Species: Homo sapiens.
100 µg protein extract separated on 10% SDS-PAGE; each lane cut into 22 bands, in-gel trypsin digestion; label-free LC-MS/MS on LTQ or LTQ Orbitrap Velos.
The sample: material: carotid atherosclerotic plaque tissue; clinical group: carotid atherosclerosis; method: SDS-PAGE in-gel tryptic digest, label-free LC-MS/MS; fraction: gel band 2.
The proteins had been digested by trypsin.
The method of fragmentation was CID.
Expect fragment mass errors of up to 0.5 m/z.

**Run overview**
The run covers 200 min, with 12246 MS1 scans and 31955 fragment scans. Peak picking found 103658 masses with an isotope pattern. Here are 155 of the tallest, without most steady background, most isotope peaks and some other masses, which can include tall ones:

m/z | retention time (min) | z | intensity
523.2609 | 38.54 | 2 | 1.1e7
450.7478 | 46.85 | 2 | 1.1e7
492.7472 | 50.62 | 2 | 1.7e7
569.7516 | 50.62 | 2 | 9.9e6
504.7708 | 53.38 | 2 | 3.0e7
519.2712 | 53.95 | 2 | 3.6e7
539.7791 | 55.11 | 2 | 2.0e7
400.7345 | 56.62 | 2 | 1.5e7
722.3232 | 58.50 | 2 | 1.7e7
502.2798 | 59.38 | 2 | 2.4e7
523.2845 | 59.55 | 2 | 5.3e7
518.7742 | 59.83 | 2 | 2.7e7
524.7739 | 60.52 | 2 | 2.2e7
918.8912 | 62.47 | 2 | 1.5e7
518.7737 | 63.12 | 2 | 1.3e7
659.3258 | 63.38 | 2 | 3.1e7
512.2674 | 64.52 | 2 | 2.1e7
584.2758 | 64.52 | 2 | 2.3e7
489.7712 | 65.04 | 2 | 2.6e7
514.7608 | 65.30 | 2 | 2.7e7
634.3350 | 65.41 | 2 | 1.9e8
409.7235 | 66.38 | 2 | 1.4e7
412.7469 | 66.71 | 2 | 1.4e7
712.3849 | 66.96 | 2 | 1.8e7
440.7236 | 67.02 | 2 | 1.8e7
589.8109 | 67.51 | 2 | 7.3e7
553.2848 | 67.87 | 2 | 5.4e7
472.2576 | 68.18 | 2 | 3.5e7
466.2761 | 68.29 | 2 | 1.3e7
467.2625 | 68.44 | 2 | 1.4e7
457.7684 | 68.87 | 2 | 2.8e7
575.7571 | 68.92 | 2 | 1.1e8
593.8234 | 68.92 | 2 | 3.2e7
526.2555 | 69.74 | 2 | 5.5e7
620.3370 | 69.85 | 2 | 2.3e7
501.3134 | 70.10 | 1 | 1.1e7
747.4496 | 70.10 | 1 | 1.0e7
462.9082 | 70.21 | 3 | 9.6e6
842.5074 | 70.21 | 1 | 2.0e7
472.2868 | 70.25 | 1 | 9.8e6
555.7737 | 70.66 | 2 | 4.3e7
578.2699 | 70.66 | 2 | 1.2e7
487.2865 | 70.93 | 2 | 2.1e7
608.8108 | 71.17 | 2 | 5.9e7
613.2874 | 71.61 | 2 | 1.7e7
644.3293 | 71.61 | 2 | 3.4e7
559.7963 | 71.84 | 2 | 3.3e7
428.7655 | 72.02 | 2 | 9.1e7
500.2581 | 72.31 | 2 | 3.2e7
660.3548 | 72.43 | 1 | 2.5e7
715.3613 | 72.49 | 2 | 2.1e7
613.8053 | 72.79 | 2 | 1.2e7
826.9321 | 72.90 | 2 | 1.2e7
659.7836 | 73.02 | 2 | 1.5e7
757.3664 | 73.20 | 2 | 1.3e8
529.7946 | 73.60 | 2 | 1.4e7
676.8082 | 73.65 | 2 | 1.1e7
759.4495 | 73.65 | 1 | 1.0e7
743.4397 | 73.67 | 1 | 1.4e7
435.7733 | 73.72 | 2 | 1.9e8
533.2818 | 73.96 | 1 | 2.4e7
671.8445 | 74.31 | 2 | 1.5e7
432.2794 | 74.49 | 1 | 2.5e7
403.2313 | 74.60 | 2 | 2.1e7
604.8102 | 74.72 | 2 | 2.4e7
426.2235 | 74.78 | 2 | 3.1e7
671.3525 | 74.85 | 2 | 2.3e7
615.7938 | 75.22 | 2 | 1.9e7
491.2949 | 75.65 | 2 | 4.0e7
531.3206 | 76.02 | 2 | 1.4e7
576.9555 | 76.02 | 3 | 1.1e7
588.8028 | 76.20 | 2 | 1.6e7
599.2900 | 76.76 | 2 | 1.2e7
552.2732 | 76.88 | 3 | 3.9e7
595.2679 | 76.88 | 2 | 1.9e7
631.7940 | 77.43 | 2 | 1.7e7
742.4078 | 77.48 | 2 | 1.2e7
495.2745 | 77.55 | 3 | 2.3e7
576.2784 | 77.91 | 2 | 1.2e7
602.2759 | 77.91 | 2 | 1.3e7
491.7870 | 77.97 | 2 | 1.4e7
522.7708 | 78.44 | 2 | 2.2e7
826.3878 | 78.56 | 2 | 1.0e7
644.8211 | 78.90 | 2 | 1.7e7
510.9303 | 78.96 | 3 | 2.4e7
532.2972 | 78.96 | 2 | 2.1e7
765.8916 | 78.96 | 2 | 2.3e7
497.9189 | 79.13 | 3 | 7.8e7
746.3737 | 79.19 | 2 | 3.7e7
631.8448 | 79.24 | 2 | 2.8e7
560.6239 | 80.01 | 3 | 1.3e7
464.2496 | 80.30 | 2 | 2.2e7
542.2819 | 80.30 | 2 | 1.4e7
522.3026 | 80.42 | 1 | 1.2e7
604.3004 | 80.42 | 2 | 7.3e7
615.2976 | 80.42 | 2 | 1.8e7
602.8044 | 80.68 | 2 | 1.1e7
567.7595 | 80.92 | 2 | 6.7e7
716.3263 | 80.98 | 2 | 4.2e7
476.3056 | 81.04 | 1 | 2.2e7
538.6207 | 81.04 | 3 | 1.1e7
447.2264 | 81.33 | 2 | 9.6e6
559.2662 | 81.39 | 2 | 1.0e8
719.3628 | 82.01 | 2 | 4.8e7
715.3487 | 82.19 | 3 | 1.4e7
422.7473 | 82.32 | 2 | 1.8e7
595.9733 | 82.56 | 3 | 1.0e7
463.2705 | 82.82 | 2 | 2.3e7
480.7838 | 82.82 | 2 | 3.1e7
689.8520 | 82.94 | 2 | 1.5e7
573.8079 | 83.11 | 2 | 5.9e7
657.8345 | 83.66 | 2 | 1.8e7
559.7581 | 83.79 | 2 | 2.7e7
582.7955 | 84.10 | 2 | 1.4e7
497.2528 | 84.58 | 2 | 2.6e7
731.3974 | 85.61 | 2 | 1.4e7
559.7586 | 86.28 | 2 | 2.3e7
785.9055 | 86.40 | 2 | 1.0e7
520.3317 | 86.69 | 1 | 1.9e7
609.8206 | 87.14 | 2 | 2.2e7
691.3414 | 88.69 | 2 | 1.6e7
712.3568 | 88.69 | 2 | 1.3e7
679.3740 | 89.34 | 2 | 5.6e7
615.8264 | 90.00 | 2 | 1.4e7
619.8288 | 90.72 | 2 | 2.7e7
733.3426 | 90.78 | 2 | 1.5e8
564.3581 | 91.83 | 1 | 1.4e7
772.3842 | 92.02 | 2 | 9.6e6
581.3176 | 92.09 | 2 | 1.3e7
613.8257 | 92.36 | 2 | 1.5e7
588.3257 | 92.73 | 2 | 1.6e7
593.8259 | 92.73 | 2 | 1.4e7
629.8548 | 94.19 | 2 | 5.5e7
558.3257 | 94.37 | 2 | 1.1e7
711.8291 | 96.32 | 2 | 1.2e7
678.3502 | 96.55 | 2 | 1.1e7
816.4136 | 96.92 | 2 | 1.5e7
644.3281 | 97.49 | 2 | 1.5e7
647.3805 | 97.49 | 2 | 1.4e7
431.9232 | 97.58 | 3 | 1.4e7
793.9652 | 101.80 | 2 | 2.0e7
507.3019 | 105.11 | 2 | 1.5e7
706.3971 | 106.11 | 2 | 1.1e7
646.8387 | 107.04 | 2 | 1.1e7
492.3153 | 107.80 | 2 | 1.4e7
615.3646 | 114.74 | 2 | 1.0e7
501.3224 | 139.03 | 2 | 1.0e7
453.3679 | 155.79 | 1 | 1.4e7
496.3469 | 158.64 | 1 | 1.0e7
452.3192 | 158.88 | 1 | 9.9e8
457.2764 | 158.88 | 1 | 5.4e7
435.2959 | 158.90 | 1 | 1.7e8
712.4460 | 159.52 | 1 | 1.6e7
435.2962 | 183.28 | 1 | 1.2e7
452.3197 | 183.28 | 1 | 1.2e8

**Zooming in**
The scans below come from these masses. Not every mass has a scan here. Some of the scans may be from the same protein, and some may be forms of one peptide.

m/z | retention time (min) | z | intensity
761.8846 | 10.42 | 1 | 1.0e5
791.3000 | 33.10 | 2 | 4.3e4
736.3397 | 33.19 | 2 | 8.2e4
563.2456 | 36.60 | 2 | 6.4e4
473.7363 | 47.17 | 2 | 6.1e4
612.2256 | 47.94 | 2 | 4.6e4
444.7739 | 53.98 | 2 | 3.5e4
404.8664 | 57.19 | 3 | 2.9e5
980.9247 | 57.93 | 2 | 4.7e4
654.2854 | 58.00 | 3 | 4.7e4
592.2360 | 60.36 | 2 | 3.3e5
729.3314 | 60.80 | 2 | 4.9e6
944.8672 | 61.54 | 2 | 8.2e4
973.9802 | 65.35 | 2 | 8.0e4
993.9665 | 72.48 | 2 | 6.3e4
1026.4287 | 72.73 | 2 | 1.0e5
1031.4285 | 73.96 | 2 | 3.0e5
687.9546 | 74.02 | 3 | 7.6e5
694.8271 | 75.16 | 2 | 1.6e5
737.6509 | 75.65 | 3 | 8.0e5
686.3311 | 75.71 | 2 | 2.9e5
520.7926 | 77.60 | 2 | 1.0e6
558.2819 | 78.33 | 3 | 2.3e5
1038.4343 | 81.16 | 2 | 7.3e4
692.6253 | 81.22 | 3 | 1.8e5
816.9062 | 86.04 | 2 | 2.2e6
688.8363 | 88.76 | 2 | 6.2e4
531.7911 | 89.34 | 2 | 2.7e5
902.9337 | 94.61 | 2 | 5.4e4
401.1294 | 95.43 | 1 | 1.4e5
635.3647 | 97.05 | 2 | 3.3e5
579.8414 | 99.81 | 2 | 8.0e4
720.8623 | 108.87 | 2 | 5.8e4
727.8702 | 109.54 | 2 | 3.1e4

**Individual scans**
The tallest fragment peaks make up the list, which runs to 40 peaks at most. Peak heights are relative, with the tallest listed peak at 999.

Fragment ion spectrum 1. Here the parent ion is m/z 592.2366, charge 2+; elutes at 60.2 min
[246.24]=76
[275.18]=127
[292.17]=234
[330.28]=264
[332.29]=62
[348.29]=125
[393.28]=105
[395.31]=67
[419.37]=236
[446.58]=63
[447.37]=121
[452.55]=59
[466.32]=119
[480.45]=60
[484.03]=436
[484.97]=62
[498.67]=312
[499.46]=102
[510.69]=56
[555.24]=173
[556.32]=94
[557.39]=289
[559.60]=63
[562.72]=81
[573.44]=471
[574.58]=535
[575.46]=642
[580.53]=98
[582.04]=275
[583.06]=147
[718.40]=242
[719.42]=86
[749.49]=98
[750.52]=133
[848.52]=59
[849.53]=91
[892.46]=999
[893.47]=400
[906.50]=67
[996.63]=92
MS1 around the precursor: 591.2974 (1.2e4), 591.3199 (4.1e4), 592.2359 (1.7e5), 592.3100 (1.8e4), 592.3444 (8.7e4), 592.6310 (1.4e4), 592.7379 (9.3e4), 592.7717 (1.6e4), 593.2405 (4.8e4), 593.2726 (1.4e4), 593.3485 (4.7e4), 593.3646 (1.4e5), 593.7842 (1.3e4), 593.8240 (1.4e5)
Proposed peptide: YQC[Propionamide]YC[Carbamidomethyl]YGR
Certainty: 75%
Source protein: Fibronectin (FN1, P02751), if the peptide is right
Identified fragments: y3 = 395.31, y4 = 555.24, y5 = 718.40, y6 = 892.46, y7²⁺ = 510.69, b2 = 292.17, b3 = 466.32, b2-NH3 = 275.18, y5 isotope = 719.42, y6 isotope = 893.47

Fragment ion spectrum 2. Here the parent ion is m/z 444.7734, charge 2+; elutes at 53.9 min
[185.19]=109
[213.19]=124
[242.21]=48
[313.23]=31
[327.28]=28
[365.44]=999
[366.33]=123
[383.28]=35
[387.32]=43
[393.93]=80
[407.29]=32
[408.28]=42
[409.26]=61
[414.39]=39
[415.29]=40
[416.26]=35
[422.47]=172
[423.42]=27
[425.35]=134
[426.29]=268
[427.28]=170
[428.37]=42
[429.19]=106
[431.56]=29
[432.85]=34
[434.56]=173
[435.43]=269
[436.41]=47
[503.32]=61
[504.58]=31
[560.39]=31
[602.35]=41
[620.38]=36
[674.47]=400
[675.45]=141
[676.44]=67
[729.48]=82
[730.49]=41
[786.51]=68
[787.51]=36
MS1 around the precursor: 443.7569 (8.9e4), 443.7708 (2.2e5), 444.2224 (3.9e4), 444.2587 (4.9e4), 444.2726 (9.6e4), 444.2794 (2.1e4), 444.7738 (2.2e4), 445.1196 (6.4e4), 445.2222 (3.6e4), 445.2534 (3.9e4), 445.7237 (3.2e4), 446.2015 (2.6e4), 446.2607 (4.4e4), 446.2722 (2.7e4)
Proposed peptide: RRLSPEK picked at isotope +3
Certainty: 30%
Source protein: Kinesin-like protein KIF13B (KIF13B, Q9NQT8), if the peptide is right
Identified fragments: y6 = 729.48, y6²⁺ = 365.44, b2 = 313.23, b3 = 426.29, b3-H2O = 408.28, b3-NH3 = 409.26, precursor-H2O²⁺ = 434.56, y6 isotope = 730.49

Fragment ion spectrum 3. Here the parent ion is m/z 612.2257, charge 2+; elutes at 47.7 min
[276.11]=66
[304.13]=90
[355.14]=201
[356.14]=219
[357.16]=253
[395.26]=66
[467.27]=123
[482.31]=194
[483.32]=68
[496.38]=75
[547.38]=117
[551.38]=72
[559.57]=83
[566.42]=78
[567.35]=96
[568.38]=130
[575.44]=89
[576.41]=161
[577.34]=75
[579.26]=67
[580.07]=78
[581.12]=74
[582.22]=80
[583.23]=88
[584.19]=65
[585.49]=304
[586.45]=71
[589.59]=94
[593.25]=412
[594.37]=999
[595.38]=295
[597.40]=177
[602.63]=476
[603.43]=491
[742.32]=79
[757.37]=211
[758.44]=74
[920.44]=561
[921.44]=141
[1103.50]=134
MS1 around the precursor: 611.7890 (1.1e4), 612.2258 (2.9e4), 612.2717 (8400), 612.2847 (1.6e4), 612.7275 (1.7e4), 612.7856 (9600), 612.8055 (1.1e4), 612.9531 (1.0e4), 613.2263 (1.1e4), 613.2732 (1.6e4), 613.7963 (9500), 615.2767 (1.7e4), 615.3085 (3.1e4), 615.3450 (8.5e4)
Proposed peptide: C[Propionamide]EYC[Carbamidomethyl]DSGYR
Certainty: 75%
Source protein: Latent-transforming growth factor beta-binding protein 1 (LTBP1, Q14766), if the peptide is right
Identified fragments: y3 = 395.26, y4 = 482.31, y5 = 597.40, y6 = 757.37, y7 = 920.44, b2 = 304.13, b3 = 467.27, b5 = 742.32, y5-H2O = 579.26, a2 = 276.11, precursor-H2O²⁺ = 603.43, y4 isotope = 483.32, y6 isotope = 758.44, y7 isotope = 921.44

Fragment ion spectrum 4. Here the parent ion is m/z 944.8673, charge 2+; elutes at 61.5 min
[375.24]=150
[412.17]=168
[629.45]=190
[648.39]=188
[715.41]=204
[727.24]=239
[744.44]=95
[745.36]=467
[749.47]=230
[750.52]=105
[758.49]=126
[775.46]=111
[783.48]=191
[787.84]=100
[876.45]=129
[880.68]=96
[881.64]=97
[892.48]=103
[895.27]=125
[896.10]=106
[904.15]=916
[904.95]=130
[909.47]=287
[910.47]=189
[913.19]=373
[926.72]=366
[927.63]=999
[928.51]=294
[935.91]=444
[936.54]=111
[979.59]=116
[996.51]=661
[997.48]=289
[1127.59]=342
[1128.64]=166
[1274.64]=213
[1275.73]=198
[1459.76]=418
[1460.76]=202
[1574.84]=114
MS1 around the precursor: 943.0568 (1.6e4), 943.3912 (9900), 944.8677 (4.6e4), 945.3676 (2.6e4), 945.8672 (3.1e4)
Proposed peptide: QGEN[Deamidated]GQM[Oxidation]MSC[Carbamidomethyl]TC[Carbamidomethyl]LGNGK
Certainty: 70%
Also possible: QGENGQ[Deamidated]M[Oxidation]MSC[Carbamidomethyl]TC[Carbamidomethyl]LGNGK, 20%
The fragments leave the site open.
Source protein: Fibronectin (FN1, P02751)
Identified fragments (first sequence): y4 = 375.24, y6 = 648.39, y7 = 749.47, y8 = 909.47, y9 = 996.51, y10 = 1127.59, y11 = 1274.64, y13 = 1459.76, y14 = 1574.84, y14²⁺ = 787.84, y8-NH3 = 892.48, b4-H2O = 412.17, b7-H2O = 744.44, b7-NH3 = 745.36, b8-NH3 = 876.45, precursor-H2O²⁺ = 935.91, y7 isotope = 750.52, y8 isotope = 910.47, y9 isotope = 997.48, y10 isotope = 1128.64, y11 isotope = 1275.73, y13 isotope = 1460.76

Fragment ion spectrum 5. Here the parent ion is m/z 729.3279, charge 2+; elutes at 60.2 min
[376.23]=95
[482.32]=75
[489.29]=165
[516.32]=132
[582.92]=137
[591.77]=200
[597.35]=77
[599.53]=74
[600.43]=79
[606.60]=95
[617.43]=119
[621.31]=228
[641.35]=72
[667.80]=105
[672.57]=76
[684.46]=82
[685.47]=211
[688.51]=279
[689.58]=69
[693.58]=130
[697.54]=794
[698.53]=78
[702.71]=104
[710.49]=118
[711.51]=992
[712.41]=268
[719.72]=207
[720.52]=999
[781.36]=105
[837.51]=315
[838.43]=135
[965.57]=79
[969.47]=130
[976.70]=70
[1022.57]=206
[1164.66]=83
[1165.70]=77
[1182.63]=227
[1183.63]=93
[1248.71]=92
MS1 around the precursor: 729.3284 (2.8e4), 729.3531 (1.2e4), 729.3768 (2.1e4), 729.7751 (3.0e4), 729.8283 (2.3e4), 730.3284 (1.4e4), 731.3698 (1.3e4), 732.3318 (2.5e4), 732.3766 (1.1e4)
Proposed peptide: C[Propionamide]TC[Carbamidomethyl]GQGYQLSAAK
Certainty: 75%
Source protein: Latent-transforming growth factor beta-binding protein 1 (LTBP1, Q14766), if the peptide is right
Identified fragments: y4 = 376.23, y5 = 489.29, y6 = 617.43, y8 = 837.51, y9 = 965.57, y10 = 1022.57, y11 = 1182.63, y11²⁺ = 591.77, b5 = 621.31, b8 = 969.47, y6-H2O = 599.53, y6-NH3 = 600.43, y11-H2O = 1164.66, y11-H2O²⁺ = 582.92, precursor-H2O²⁺ = 720.52, y8 isotope = 838.43, y11-H2O isotope = 1165.70, y11 isotope = 1183.63

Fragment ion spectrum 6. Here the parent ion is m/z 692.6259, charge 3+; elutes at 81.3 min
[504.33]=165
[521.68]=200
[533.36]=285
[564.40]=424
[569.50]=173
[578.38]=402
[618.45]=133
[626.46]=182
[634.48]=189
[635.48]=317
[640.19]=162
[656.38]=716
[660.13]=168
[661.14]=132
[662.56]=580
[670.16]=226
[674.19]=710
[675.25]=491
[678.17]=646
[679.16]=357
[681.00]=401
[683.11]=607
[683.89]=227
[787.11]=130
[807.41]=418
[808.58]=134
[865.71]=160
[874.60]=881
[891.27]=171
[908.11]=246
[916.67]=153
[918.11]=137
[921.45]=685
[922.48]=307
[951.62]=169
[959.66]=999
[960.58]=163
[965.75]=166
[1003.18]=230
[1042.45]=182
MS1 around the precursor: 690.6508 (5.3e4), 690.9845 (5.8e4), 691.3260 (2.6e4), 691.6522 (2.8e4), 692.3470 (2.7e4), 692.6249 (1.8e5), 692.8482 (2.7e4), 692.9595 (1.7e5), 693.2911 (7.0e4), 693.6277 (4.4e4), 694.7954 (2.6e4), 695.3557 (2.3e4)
Proposed peptide: ASGLGDHC[Carbamidomethyl]EDINEC[Propionamide]LEDK
Certainty: 90%
Source protein: Latent-transforming growth factor beta-binding protein 1 (LTBP1, Q14766)
Identified fragments: y4 = 504.33, y5 = 678.17, y6 = 807.41, y7 = 921.45, y13³⁺ = 564.40, y14²⁺ = 874.60, y16²⁺ = 959.66, y17²⁺ = 1003.18, b10 = 1042.45, b10²⁺ = 521.68, b11²⁺ = 578.38, b12²⁺ = 635.48, b14²⁺ = 787.11, b16²⁺ = 908.11, b17²⁺ = 965.75, b11-H2O²⁺ = 569.50, b12-H2O²⁺ = 626.46, y10²⁺ or y16³⁺ = 640.19, y5 isotope = 679.16, y6 isotope = 808.58, y7 isotope = 922.48

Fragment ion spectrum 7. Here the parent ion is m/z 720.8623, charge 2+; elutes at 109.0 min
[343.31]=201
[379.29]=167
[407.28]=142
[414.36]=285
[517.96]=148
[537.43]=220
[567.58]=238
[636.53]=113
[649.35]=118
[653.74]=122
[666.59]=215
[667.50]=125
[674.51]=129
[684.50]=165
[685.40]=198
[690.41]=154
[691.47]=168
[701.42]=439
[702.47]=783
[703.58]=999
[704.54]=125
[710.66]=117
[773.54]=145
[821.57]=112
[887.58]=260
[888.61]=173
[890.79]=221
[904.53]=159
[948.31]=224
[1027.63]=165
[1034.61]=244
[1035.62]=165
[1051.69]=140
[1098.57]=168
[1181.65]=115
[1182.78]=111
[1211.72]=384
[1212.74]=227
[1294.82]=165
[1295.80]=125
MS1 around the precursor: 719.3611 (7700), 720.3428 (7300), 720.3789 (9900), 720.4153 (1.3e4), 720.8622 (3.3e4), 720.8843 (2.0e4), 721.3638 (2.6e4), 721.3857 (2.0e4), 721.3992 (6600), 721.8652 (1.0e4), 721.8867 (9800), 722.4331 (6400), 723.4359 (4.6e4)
Proposed peptide: TQC[Carbamidomethyl]TEFFLAPVK
Certainty: 99%
Source protein: Isoform 2 of Synaptopodin-2 (SYNPO2, Q9UMS6-2) (or a close relative)
Identified fragments: y3 = 343.31, y4 = 414.36, y6 = 674.51, y7 = 821.57, y9 = 1051.69, y10 = 1211.72, b8 = 1027.63, b9 = 1098.57, b11 = 1294.82, y9-NH3 = 1034.61, y9-NH3 isotope = 1035.62, y10 isotope = 1212.74, b11 isotope = 1295.80

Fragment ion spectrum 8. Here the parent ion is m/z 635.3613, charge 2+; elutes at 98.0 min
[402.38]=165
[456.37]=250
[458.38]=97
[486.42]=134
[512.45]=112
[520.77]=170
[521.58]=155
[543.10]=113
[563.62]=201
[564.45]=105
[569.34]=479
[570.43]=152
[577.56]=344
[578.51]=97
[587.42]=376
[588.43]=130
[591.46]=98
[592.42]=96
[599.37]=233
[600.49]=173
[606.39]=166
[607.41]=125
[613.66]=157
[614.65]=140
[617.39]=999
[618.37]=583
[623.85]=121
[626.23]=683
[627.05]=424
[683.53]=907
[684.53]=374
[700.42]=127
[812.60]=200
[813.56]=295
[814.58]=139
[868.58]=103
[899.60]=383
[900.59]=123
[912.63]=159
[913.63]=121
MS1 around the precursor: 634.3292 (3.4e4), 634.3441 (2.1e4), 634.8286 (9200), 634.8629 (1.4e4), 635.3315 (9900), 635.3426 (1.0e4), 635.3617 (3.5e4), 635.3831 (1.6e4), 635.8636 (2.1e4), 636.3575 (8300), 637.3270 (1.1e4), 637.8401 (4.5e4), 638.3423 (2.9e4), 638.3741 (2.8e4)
Proposed peptide: GSLLSEPAIQVR
Certainty: 99%
Source protein: Kinesin-like protein KIF13B (KIF13B, Q9NQT8)
Identified fragments: y3 = 402.38, y6 = 683.53, y7 = 812.60, y8 = 899.60, y10²⁺ = 563.62, b5 = 458.38, b6 = 587.42, b9 = 868.58, precursor-H2O²⁺ = 626.23, b6 isotope = 588.43, y8 isotope = 900.59

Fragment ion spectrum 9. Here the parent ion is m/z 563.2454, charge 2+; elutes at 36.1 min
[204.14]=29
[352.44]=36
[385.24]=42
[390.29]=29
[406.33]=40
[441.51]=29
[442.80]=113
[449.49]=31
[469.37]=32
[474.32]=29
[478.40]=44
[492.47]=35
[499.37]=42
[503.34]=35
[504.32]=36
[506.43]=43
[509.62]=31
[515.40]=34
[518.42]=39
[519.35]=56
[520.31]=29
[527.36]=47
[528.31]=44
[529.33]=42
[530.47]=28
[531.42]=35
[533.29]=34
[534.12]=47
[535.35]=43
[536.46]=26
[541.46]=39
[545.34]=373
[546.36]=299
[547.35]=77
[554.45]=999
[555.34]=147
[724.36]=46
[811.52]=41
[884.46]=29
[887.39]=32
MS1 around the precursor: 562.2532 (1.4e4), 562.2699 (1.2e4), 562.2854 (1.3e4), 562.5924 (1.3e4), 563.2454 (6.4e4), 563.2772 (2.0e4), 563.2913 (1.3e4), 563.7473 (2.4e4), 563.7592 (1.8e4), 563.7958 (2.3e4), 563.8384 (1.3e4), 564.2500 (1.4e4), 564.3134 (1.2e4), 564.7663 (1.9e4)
Proposed peptide: QLC[Carbamidomethyl]C[Propionamide]C[Carbamidomethyl]SVGK
Certainty: 70%
Source protein: Latent-transforming growth factor beta-binding protein 1 (LTBP1, Q14766) (or a close relative), if the peptide is right
Identified fragments: y2 = 204.14, y4 = 390.29, y6 = 724.36, y7 = 884.46, y7²⁺ = 442.80, y5-NH3 = 533.29, b3-NH3 = 385.24, precursor-H2O²⁺ = 554.45

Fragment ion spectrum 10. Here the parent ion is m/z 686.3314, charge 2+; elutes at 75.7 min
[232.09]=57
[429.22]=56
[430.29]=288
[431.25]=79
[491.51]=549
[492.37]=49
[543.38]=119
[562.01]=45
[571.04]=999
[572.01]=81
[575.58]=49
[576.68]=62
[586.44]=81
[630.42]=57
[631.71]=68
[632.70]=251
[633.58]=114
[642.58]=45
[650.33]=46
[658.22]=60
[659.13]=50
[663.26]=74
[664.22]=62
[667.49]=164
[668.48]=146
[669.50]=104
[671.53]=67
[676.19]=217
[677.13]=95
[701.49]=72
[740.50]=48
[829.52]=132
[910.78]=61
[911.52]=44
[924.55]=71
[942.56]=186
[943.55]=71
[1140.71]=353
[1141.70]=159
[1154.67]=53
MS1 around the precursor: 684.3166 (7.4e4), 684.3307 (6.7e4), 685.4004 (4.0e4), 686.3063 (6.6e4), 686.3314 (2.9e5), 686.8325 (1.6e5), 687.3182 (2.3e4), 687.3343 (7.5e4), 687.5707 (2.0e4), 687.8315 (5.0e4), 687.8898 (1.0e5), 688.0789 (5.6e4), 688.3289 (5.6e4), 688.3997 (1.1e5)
Proposed peptide: GC[Propionamide]PDVQASLPDAK
Certainty: 90%
Source protein: N-acetylmuramoyl-L-alanine amidase (PGLYRP2, Q96PD5)
Identified fragments: y4 = 430.29, y6 = 630.42, y7 = 701.49, y8 = 829.52, y11 = 1140.71, y11²⁺ = 571.04, b2 = 232.09, b6 = 671.53, b9 = 942.56, b11 = 1154.67, y9-NH3 = 911.52, y11-H2O²⁺ = 562.01, b9-H2O = 924.55, y5 or b5 = 543.38, y4 isotope = 431.25, b9 isotope = 943.55, y11 isotope = 1141.70

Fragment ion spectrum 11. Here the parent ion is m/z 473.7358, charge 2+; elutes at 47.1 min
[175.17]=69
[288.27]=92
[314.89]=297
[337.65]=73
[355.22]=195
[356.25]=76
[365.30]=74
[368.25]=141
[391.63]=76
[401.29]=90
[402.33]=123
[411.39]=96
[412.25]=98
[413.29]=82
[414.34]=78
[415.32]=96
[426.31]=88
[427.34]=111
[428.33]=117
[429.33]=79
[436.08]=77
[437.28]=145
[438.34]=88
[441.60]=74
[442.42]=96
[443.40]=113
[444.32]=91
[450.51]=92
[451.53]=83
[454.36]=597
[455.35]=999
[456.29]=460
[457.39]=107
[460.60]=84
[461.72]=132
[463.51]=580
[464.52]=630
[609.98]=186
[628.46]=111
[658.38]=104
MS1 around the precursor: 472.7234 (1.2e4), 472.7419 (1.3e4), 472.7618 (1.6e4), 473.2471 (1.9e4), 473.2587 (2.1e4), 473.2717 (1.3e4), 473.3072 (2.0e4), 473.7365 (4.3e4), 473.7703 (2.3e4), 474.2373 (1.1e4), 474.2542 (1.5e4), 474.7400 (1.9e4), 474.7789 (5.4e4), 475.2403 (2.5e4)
Proposed peptide: TLC[Carbamidomethyl]EQAPK
Certainty: 90%
Source protein: Centrosomal protein of 152 kDa (CEP152, O94986)
Identified fragments: y4 = 443.40, precursor-H2O²⁺ = 464.52

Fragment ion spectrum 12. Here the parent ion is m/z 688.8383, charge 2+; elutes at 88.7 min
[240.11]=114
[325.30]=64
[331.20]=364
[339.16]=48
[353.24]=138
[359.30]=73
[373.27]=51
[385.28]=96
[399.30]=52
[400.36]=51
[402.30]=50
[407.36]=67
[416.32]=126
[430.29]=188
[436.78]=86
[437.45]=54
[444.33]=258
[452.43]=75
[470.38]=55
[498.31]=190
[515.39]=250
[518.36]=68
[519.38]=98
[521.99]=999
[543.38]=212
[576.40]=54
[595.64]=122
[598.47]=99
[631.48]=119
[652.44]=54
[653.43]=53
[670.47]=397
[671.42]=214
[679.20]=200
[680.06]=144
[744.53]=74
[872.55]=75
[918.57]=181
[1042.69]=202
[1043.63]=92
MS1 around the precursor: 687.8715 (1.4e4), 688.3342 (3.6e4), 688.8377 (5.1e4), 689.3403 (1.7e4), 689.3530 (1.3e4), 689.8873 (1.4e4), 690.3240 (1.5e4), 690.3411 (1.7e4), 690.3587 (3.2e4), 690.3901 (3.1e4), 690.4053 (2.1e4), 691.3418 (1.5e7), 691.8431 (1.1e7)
Proposed peptide: EDTIC[Propionamide]LLQNEK
Certainty: 40%
Source protein: Golgin subfamily A member 3 (GOLGA3, Q08378), if the peptide is right
Identified fragments: y4 = 518.36, y5 = 631.48, y6 = 744.53, y7 = 918.57

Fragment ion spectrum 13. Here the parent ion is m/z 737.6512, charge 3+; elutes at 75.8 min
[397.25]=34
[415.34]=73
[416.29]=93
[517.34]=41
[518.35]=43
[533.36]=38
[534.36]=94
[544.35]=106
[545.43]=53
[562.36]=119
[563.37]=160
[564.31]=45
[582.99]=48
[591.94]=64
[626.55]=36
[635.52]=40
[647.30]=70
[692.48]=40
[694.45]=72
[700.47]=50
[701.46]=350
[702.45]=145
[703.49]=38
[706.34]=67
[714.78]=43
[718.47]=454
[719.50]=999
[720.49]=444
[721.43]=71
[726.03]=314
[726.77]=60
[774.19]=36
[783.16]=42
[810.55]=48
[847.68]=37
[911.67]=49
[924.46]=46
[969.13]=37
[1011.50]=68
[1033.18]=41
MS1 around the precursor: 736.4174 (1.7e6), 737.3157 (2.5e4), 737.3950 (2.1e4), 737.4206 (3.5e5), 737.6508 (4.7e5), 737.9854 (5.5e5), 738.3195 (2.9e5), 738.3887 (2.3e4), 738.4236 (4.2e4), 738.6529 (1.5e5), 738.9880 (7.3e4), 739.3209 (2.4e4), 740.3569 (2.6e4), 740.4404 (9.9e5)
Proposed peptide: unassigned

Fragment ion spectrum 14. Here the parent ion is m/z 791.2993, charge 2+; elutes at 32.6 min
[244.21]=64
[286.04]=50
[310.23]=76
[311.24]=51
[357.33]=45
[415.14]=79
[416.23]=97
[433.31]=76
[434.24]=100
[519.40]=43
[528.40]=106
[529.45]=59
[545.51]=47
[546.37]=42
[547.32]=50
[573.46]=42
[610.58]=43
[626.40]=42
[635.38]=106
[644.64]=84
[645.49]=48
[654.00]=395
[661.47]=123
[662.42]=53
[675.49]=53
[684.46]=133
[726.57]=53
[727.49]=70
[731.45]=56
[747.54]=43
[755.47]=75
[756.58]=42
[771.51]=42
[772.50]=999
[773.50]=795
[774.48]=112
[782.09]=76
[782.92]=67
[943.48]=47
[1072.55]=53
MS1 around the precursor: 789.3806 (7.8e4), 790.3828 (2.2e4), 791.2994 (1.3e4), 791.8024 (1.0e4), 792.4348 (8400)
Proposed peptide: C[Carbamidomethyl]DPHEATC[Propionamide]YDDGK
Certainty: 35%
Source protein: Fibronectin (FN1, P02751), if the peptide is right
Identified fragments: y4 = 434.24, y8 = 943.48, y9 = 1072.55, y11²⁺ = 654.00, y4-H2O = 416.23, y11-H2O²⁺ = 644.64

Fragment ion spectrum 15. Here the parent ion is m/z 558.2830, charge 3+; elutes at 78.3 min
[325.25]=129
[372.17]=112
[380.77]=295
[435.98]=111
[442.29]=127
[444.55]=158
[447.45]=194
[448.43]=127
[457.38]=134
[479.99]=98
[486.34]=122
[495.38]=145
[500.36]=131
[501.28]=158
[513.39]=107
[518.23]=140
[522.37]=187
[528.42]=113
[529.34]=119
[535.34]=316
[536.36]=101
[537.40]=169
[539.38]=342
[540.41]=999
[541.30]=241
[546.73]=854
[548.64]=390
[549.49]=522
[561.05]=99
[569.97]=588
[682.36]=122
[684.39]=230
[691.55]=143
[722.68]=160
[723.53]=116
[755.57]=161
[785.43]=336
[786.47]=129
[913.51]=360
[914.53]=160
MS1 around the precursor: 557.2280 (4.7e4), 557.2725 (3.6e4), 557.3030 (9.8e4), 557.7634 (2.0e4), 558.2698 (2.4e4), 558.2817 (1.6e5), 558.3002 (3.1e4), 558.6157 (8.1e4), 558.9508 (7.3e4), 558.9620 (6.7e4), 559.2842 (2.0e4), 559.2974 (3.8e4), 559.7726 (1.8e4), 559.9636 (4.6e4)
Proposed peptide: YKDQPQQTFNIYK
Certainty: 99%
Source protein: Stabilin-1 (STAB1, Q9NY15)
Identified fragments: y4 = 537.40, y5 = 684.39, y6 = 785.43, y7 = 913.51, y7²⁺ = 457.38, y9²⁺ = 569.97, y11²⁺ = 691.55, y12²⁺ = 755.57, b4 = 535.34, b6²⁺ = 380.77, b8²⁺ = 495.38, b4-NH3 = 518.23, b7-H2O²⁺ = 435.98, b8-H2O²⁺ = 486.34, b11²⁺ or y11-H2O²⁺ = 682.36, b4 isotope = 536.36, y6 isotope = 786.47, y7 isotope = 914.53

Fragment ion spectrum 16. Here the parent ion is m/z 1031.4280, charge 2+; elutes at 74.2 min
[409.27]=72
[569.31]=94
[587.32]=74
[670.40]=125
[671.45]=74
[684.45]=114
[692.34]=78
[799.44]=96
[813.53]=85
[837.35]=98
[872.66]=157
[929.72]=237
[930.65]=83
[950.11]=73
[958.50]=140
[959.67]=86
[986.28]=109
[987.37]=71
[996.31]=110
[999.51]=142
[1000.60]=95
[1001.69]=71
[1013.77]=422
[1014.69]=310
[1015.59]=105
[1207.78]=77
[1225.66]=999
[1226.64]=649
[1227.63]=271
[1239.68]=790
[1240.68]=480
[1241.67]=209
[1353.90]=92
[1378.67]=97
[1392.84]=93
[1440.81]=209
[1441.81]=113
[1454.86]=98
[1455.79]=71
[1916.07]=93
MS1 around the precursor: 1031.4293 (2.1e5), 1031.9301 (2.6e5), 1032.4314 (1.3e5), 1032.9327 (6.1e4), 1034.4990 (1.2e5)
Proposed peptide: GFNC[Carbamidomethyl]E[Methyl]SKPEAEETC[Carbamidomethyl]FDK
Certainty: 85%
Source protein: Fibronectin (FN1, P02751)
Identified fragments: y3 = 409.27, y4 = 569.31, y5 = 670.40, y6 = 799.44, y8 = 999.51, y10 = 1225.66, y12 = 1440.81, y14²⁺ = 872.66, y15²⁺ = 929.72, b7 = 837.35, b12 = 1392.84, b16²⁺ = 958.50, y10-H2O = 1207.78, b6-NH3 = 692.34, y8 isotope = 1000.60, y10 isotope = 1226.64, y12 isotope = 1441.81

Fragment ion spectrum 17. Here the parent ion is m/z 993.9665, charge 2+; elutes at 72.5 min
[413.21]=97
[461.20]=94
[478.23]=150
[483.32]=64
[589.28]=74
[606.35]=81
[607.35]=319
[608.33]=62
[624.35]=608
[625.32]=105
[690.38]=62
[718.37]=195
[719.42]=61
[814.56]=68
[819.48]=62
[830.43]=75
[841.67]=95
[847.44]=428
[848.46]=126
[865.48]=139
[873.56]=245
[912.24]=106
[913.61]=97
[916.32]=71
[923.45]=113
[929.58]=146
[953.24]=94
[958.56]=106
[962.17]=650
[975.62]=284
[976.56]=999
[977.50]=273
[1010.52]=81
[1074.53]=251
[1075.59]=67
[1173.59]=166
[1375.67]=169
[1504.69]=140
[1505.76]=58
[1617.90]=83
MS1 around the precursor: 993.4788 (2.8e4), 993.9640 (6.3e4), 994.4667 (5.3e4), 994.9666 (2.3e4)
Proposed peptide: IQKLESDVSAQM[Oxidation]EYC[Propionamide]R
Certainty: 65%
Source protein: Fibrinogen beta chain (FGB, P02675), if the peptide is right
Identified fragments: y6 = 916.32, y8 = 1074.53, y9 = 1173.59, y11 = 1375.67, y12 = 1504.69, y13 = 1617.90, y14²⁺ = 873.56, b4 = 483.32, b7 = 814.56, b8 = 913.61, y4-NH3 = 624.35, y4-NH3 isotope = 625.32, y8 isotope = 1075.59, y12 isotope = 1505.76

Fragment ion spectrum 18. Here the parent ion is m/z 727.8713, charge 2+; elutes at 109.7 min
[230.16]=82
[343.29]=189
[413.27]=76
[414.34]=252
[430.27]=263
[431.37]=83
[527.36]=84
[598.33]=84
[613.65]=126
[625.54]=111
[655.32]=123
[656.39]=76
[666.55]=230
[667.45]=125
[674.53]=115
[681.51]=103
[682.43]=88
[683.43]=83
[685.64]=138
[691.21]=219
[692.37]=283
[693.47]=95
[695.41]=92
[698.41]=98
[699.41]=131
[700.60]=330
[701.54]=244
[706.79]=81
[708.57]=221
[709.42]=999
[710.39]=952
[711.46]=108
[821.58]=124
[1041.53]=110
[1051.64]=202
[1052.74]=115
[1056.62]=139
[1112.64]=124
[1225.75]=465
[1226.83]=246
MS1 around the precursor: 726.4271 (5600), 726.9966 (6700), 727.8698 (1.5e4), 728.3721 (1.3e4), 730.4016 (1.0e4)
Compared with scan 7, this peptide measures about 14.02 Da heavier. The peaks in common include that scan's y3, y4, y6, y7 and y9. Moved by the same mass: that scan's b8 to 1041.53, b9 to 1112.64, y10 to 1225.75.
Proposed peptide: TQC[Propionamide]TEFFLAPVK
Certainty: 90%
Source protein: Isoform 2 of Synaptopodin-2 (SYNPO2, Q9UMS6-2) (or a close relative)
Identified fragments: y3 = 343.29, y4 = 414.34, y5 = 527.36, y6 = 674.53, y7 = 821.58, y9 = 1051.64, y10 = 1225.75, y10²⁺ = 613.65, b2 = 230.16, b8 = 1041.53, b9 = 1112.64, y9 isotope = 1052.74, y10 isotope = 1226.83

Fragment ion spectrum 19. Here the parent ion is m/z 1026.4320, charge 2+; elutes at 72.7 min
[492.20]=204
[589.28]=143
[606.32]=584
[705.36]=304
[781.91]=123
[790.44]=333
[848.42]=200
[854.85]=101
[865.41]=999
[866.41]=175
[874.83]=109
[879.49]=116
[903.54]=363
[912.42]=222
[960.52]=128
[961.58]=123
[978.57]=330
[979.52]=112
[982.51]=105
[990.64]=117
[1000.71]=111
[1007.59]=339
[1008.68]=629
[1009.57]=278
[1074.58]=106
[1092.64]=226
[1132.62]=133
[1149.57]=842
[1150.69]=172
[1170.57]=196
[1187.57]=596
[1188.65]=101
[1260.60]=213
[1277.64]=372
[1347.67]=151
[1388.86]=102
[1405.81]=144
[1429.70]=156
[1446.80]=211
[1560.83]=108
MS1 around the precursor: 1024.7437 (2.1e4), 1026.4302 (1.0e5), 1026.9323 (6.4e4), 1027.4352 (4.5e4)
Proposed peptide: DIDEC[Propionamide]QQGNLC[Carbamidomethyl]VNGQC[Carbamidomethyl]K
Certainty: 90%
Source protein: Latent-transforming growth factor beta-binding protein 1 (LTBP1, Q14766)
Identified fragments: y4 = 492.20, y5 = 606.32, y6 = 705.36, y7 = 865.41, y8 = 978.57, y9 = 1092.64, y10 = 1149.57, y11 = 1277.64, y12 = 1405.81, y13²⁺ = 790.44, y14²⁺ = 854.85, y15²⁺ = 912.42, b7 = 903.54, b8 = 960.52, b9 = 1074.58, b10 = 1187.57, b11 = 1347.67, b12 = 1446.80, b13 = 1560.83, y5-NH3 = 589.28, y7-NH3 = 848.42, y10-NH3 = 1132.62, y11-NH3 = 1260.60, b10-NH3 = 1170.57, b12-NH3 = 1429.70, y7 isotope = 866.41, y8 isotope = 979.52, y10 isotope = 1150.69, b10 isotope = 1188.65

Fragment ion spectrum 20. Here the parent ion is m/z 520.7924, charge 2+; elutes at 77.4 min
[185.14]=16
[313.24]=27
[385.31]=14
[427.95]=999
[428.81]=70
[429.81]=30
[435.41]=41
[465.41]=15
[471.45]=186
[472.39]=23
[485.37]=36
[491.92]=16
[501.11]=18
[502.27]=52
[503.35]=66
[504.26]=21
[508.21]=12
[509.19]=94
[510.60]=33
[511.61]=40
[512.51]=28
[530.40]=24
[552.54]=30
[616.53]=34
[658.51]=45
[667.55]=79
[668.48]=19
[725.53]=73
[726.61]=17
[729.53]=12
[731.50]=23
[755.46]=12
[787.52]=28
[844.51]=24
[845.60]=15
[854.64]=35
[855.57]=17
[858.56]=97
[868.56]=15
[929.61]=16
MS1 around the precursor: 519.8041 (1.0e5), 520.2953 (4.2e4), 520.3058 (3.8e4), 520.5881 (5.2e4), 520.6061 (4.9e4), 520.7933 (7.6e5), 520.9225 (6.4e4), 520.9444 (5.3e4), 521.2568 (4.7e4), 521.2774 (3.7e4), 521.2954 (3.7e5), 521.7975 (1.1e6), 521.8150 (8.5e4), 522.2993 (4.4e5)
Proposed peptide: VPWKHFAR
Certainty: 90%
Source protein: Interferon regulatory factor 7 (IRF7, Q92985)
Identified fragments: y4 = 530.40, y5 = 658.51, y6 = 844.51, y7²⁺ = 471.45, y6 isotope = 845.60

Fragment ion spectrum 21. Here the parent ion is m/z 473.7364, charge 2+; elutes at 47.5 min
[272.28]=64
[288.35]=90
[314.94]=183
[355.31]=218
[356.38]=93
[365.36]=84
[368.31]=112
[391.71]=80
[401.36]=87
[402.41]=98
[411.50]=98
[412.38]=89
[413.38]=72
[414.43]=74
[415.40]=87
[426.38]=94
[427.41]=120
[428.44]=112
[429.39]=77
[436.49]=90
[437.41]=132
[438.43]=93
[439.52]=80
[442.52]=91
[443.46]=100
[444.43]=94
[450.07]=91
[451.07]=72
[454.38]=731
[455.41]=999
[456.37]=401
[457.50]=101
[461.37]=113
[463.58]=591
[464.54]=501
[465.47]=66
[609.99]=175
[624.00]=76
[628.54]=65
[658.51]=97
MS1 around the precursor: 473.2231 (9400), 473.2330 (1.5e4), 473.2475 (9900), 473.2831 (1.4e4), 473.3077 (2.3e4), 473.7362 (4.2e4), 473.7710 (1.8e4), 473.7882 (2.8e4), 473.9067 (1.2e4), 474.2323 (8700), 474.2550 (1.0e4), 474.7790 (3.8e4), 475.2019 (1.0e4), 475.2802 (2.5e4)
Proposed peptide: TLC[Carbamidomethyl]EQAPK
Certainty: 90%
Source protein: Centrosomal protein of 152 kDa (CEP152, O94986)
Identified fragments: no assignments

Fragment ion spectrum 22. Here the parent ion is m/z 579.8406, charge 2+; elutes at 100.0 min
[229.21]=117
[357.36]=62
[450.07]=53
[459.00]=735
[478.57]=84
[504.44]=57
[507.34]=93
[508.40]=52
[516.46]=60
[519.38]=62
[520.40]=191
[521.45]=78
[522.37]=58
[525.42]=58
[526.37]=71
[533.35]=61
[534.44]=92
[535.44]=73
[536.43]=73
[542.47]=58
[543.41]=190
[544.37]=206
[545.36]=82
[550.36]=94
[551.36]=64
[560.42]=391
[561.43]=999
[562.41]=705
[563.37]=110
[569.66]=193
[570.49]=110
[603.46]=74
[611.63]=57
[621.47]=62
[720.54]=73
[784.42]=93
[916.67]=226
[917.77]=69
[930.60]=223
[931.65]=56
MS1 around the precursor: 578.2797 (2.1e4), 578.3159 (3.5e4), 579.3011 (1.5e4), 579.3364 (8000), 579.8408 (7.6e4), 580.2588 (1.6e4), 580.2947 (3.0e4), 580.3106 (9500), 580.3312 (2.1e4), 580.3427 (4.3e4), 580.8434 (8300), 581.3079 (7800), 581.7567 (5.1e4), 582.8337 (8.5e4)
Proposed peptide: EIPVTVYKPI
Certainty: 99%
Source protein: a variant or close relative of Periostin (POSTN, Q15063)
Identified fragments: y2 = 229.21, y3 = 357.36, y4 = 520.40, y6 = 720.54, y8 = 916.67, y8²⁺ = 459.00, b8 = 930.60, b6-H2O = 621.47, b7-H2O = 784.42, y4 isotope = 521.45, y8 isotope = 917.77, b8 isotope = 931.65

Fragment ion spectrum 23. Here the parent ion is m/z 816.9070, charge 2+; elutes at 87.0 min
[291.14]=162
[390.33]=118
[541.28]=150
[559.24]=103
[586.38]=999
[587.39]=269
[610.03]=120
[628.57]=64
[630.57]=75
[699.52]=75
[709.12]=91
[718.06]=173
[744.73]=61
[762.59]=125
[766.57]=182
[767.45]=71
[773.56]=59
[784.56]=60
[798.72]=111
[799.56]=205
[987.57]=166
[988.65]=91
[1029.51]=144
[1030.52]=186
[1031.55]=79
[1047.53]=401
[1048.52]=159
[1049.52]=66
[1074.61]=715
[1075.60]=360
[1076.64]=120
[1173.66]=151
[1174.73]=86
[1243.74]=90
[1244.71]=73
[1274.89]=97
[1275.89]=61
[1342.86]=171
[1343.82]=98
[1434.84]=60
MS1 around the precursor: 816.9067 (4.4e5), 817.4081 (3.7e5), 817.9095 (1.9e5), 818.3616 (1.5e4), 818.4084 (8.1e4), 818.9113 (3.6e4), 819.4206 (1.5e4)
Proposed peptide: TPC[Carbamidomethyl]TVSC[Propionamide]NIPVVSGK
Certainty: 75%
Source protein: Fibrinogen beta chain (FGB, P02675), if the peptide is right
Identified fragments: y3 = 291.14, y4 = 390.33, y6 = 586.38, y7 = 699.52, y9 = 987.57, y10 = 1074.61, y11 = 1173.66, y12 = 1274.89, y13 = 1434.84, y13²⁺ = 718.06, y14²⁺ = 766.57, b5 = 559.24, b9 = 1047.53, b11 = 1243.74, y13-H2O²⁺ = 709.12, b5-H2O = 541.28, b9-H2O = 1029.51, b9-NH3 = 1030.52, y9 isotope = 988.65, b9-NH3 isotope = 1031.55, b9 isotope = 1048.52, y10 isotope = 1075.60, y11 isotope = 1174.73, b11 isotope = 1244.71, y12 isotope = 1275.89

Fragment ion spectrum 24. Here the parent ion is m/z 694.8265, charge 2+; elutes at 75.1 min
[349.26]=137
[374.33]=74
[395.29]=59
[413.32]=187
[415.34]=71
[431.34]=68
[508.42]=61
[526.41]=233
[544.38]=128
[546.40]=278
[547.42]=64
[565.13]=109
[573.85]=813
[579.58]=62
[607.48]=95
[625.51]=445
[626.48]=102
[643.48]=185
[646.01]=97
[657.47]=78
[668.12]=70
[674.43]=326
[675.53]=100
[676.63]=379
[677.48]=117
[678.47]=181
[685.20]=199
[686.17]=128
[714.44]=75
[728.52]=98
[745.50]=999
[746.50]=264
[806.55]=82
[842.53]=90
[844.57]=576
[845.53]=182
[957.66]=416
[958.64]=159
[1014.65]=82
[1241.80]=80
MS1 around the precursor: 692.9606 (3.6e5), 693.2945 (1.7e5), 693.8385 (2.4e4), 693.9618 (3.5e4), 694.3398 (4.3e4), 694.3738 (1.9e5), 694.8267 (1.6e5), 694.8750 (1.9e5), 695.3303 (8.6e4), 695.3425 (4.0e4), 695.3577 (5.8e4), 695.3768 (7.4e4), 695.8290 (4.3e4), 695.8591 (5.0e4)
Proposed peptide: ELPDQITQDC[Propionamide]R
Certainty: 30%
Source protein: Stabilin-1 (STAB1, Q9NY15), if the peptide is right
Identified fragments: y2 = 349.26, y6 = 806.55, y9²⁺ = 573.85, y10-H2O = 1241.80, b6-H2O = 678.47, b5-H2O or y9-H2O²⁺ = 565.13

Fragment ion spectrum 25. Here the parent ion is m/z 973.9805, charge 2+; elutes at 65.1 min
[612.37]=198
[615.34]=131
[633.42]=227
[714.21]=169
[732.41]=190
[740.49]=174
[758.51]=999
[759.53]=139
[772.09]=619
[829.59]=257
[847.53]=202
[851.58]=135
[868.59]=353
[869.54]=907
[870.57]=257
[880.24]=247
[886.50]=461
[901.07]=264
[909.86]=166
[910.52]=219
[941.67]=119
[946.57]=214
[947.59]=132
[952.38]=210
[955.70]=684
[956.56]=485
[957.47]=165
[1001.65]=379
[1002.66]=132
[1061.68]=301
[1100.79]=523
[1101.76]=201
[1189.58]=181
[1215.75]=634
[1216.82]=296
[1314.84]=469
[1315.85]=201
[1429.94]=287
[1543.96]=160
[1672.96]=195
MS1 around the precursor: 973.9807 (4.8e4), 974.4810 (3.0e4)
Proposed peptide: TSTDLDVDVDQPKEEKK
Certainty: 99%
Source protein: Latent-transforming growth factor beta-binding protein 1 (LTBP1, Q14766)
Identified fragments: y6 = 758.51, y7 = 886.50, y8 = 1001.65, y9 = 1100.79, y10 = 1215.75, y11 = 1314.84, y12 = 1429.94, y13²⁺ = 772.09, y15²⁺ = 880.24, b6 = 633.42, b7 = 732.41, b8 = 847.53, b9 = 946.57, b10 = 1061.68, b11 = 1189.58, b14 = 1543.96, b15 = 1672.96, b16²⁺ = 901.07, y6-H2O = 740.49, y7-H2O = 868.59, b6-H2O = 615.34, y14²⁺ or b8-H2O = 829.59, y6 isotope = 759.53, b9 isotope = 947.59, y8 isotope = 1002.66, y9 isotope = 1101.76, y10 isotope = 1216.82, y11 isotope = 1315.85

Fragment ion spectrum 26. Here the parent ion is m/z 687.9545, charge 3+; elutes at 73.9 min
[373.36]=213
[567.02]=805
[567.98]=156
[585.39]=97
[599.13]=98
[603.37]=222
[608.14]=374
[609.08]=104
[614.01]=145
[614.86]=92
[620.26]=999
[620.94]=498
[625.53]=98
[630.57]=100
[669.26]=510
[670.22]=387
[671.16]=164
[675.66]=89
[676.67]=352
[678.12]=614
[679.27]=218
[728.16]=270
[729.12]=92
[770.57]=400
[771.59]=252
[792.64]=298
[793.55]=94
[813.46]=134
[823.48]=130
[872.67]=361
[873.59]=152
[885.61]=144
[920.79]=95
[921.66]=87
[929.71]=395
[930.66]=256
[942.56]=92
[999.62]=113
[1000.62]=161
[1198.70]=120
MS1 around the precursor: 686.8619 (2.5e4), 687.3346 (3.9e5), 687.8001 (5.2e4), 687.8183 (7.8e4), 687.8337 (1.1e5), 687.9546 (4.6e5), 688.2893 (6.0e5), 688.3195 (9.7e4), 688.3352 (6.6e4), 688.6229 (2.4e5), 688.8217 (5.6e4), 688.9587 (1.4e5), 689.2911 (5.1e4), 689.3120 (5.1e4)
Proposed peptide: GFNC[Carbamidomethyl]ESKPEAEE[Methyl]TC[Carbamidomethyl]FDK
Certainty: 70%
Also possible: GFNC[Carbamidomethyl]ESKPE[Methyl]AEETC[Carbamidomethyl]FDK, 10%
The fragments leave the site open.
Source protein: Fibronectin (FN1, P02751), if the peptide is right
Identified fragments (first sequence): y6 = 813.46, y7 = 942.56, y10²⁺ = 620.26, y12²⁺ = 728.16, y13²⁺ = 792.64, y14²⁺ = 872.67, y15²⁺ = 929.71, y16³⁺ = 669.26, b5 = 608.14, b7 = 823.48, b11²⁺ = 625.53, b6-NH3 = 678.12, b5 isotope = 609.08, b6-NH3 isotope = 679.27

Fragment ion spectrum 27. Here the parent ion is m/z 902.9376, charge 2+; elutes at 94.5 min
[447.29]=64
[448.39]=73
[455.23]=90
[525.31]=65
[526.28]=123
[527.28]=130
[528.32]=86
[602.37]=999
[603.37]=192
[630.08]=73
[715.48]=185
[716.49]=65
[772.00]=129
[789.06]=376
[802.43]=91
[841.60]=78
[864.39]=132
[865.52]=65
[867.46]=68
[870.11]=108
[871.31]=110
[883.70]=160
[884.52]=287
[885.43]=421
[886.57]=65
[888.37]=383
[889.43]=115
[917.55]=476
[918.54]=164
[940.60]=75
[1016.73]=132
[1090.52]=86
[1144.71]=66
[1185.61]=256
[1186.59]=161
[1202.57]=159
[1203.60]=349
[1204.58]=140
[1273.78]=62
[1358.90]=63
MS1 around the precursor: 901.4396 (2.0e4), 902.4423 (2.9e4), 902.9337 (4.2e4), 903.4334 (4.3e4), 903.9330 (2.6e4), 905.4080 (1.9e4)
Proposed peptide: unknown

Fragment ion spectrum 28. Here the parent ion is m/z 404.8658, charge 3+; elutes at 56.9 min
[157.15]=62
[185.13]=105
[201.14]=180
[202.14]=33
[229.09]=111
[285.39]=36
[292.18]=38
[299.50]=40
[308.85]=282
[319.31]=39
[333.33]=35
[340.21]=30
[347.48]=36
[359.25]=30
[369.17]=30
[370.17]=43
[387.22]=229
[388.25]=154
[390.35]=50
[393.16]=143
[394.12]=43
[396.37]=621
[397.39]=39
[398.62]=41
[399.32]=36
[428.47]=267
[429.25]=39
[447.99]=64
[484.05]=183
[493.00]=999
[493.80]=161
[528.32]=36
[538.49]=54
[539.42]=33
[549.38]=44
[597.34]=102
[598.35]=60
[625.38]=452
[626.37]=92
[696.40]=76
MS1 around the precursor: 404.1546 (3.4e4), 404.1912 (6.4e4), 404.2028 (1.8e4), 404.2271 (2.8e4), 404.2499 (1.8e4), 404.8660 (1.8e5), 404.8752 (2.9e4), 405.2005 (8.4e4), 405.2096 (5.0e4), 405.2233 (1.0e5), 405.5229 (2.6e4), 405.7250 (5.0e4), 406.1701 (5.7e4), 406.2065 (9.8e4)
Proposed peptide: GLM[Oxidation]AAHEPSGAR
Certainty: 35%
Also possible: DLEAHIDSANK, 25%
More than one sequence is compatible with the scan.
Source protein: Spectrin beta chain, non-erythrocytic 5 (SPTBN5, Q9NRC6), if the peptide is right
Identified fragments (first sequence): y4 = 390.35, y6²⁺ = 308.85, b6 = 597.34, b10²⁺ = 484.05, y1-H2O = 157.15, y2-NH3 = 229.09

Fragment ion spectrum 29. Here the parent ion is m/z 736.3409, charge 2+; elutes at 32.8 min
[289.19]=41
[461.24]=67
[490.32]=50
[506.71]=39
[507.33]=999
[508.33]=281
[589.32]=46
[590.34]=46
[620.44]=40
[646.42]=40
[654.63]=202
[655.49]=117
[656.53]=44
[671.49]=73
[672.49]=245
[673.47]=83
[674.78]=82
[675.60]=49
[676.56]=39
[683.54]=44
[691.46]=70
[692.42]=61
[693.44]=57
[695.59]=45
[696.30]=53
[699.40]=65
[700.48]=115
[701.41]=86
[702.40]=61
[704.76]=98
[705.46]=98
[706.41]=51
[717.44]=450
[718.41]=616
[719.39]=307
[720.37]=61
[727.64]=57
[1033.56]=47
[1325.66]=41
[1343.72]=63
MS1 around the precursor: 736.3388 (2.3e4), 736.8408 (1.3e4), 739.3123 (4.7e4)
Proposed peptide: unknown

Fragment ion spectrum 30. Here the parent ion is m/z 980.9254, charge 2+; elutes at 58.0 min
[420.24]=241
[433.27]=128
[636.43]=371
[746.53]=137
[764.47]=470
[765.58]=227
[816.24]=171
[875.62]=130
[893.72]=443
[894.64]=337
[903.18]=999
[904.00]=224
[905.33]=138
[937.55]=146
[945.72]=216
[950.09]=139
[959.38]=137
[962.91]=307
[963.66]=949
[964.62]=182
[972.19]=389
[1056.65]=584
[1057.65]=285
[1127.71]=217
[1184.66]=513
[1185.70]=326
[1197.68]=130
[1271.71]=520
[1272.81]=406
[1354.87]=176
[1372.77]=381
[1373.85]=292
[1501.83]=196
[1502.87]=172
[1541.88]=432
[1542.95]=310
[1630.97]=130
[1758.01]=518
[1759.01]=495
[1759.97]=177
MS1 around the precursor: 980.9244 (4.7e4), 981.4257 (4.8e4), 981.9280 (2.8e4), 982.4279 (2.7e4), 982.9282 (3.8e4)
Proposed peptide: GVC[Propionamide]EETSGAYEKTDTDGK
Certainty: 90%
Source protein: Protein AMBP (AMBP, P02760)
Identified fragments: y4 = 420.24, y6 = 636.43, y7 = 764.47, y8 = 893.72, y9 = 1056.65, y10 = 1127.71, y11 = 1184.66, y12 = 1271.71, y13 = 1372.77, y14 = 1501.83, y15 = 1630.97, y15²⁺ = 816.24, y16²⁺ = 903.18, b11 = 1197.68, b14 = 1541.88, y7-H2O = 746.53, y8-H2O = 875.62, precursor-H2O²⁺ = 972.19, y7 isotope = 765.58, y9 isotope = 1057.65, y11 isotope = 1185.70, y12 isotope = 1272.81, y13 isotope = 1373.85, y14 isotope = 1502.87, b14 isotope = 1542.95

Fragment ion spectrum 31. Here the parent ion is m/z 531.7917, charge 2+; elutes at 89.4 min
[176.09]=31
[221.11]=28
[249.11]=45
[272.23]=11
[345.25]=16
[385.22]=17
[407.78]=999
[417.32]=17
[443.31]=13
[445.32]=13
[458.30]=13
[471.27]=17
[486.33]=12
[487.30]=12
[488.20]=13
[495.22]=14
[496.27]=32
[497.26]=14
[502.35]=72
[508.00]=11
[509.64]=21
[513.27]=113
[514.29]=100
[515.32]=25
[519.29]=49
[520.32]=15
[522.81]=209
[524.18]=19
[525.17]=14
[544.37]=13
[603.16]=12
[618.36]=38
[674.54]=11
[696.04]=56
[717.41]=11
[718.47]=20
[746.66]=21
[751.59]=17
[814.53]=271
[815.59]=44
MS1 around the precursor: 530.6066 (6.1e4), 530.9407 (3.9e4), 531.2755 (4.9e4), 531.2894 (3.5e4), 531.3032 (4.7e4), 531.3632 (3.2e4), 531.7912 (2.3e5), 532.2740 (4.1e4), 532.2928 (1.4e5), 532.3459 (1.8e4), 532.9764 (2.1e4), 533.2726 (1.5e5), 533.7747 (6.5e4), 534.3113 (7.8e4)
Proposed peptide: FTPVVC[Propionamide]GLR
Certainty: 90%
Source protein: Isoform 2 of Latent-transforming growth factor beta-binding protein 4 (LTBP4, Q8N2S1-2)
Identified fragments: y4 = 519.29, y5 = 618.36, y7 = 814.53, y7²⁺ = 407.78, b2 = 249.11, b6 = 718.47, y4-NH3 = 502.35, a2 = 221.11, precursor-H2O²⁺ = 522.81, y4 isotope = 520.32, y7 isotope = 815.59

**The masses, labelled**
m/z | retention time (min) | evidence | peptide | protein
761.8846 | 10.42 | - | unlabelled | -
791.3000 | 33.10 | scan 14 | C[Carbamidomethyl]DPHEATC[Propionamide]YDDGK (only a guess) | FN1, if the peptide is right
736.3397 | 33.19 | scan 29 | unlabelled | -
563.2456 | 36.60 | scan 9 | QLC[Carbamidomethyl]C[Propionamide]C[Carbamidomethyl]SVGK (uncertain) | LTBP1 (or a close relative), if the peptide is right
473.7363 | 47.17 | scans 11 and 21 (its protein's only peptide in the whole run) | TLC[Carbamidomethyl]EQAPK | CEP152 (rests on one peptide)
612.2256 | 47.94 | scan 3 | C[Propionamide]EYC[Carbamidomethyl]DSGYR (uncertain) | LTBP1, if the peptide is right
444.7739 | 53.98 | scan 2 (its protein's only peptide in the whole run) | RRLSPEK picked at isotope +3 (only a guess) | KIF13B, if the peptide is right (rests on one peptide)
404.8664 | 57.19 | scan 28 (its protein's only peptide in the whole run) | GLM[Oxidation]AAHEPSGAR (only a guess) | SPTBN5, if the peptide is right (rests on one peptide)
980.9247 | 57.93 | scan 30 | GVC[Propionamide]EETSGAYEKTDTDGK | AMBP
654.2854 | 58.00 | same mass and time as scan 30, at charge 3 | GVC[Propionamide]EETSGAYEKTDTDGK | AMBP
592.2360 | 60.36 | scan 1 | YQC[Propionamide]YC[Carbamidomethyl]YGR (uncertain) | FN1, if the peptide is right
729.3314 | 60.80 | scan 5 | C[Propionamide]TC[Carbamidomethyl]GQGYQLSAAK (uncertain) | LTBP1, if the peptide is right
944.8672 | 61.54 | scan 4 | QGEN[Deamidated]GQM[Oxidation]MSC[Carbamidomethyl]TC[Carbamidomethyl]LGNGK (site uncertain) | FN1
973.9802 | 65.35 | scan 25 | TSTDLDVDVDQPKEEKK | LTBP1
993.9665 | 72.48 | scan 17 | IQKLESDVSAQM[Oxidation]EYC[Propionamide]R (uncertain) | FGB, if the peptide is right
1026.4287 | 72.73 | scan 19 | DIDEC[Propionamide]QQGNLC[Carbamidomethyl]VNGQC[Carbamidomethyl]K | LTBP1
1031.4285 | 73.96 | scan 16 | GFNC[Carbamidomethyl]E[Methyl]SKPEAEETC[Carbamidomethyl]FDK | FN1
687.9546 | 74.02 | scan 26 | GFNC[Carbamidomethyl]ESKPEAEE[Methyl]TC[Carbamidomethyl]FDK (uncertain) | FN1, if the peptide is right
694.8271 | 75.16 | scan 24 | ELPDQITQDC[Propionamide]R (only a guess) | STAB1, if the peptide is right
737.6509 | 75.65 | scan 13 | unlabelled | -
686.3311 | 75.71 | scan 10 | GC[Propionamide]PDVQASLPDAK | PGLYRP2
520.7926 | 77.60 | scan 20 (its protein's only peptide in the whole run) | VPWKHFAR | IRF7 (rests on one peptide)
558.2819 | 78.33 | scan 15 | YKDQPQQTFNIYK | STAB1
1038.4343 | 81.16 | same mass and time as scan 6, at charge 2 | ASGLGDHC[Carbamidomethyl]EDINEC[Propionamide]LEDK | LTBP1
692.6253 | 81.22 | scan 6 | ASGLGDHC[Carbamidomethyl]EDINEC[Propionamide]LEDK | LTBP1
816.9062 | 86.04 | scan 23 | TPC[Carbamidomethyl]TVSC[Propionamide]NIPVVSGK (uncertain) | FGB, if the peptide is right
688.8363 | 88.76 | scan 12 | EDTIC[Propionamide]LLQNEK (only a guess) | GOLGA3, if the peptide is right
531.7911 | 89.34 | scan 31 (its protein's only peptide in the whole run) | FTPVVC[Propionamide]GLR | LTBP4 (rests on one peptide)
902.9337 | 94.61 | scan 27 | unlabelled | -
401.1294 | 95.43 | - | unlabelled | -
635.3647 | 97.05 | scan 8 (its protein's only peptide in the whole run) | GSLLSEPAIQVR | KIF13B (rests on one peptide)
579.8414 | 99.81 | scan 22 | EIPVTVYKPI | a variant or close relative of POSTN
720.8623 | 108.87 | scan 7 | TQC[Carbamidomethyl]TEFFLAPVK | SYNPO2 (or a close relative)
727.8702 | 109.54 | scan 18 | TQC[Propionamide]TEFFLAPVK | SYNPO2 (or a close relative)

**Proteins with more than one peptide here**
- Scans 4 and 16: 2 peptides of Fibronectin (FN1, P02751). These scans cover residues 84-100 and 2358-2374 of its 2477 residues. Scans 1, 14 and 26 may belong here too.
- Scans 6, 19 and 25: 3 peptides of Latent-transforming growth factor beta-binding protein 1 (LTBP1, Q14766). These scans cover residues 1079-1095, 1152-1169 and 1331-1347 of its 1721 residues. Scans 3, 5 and 9 may belong here too.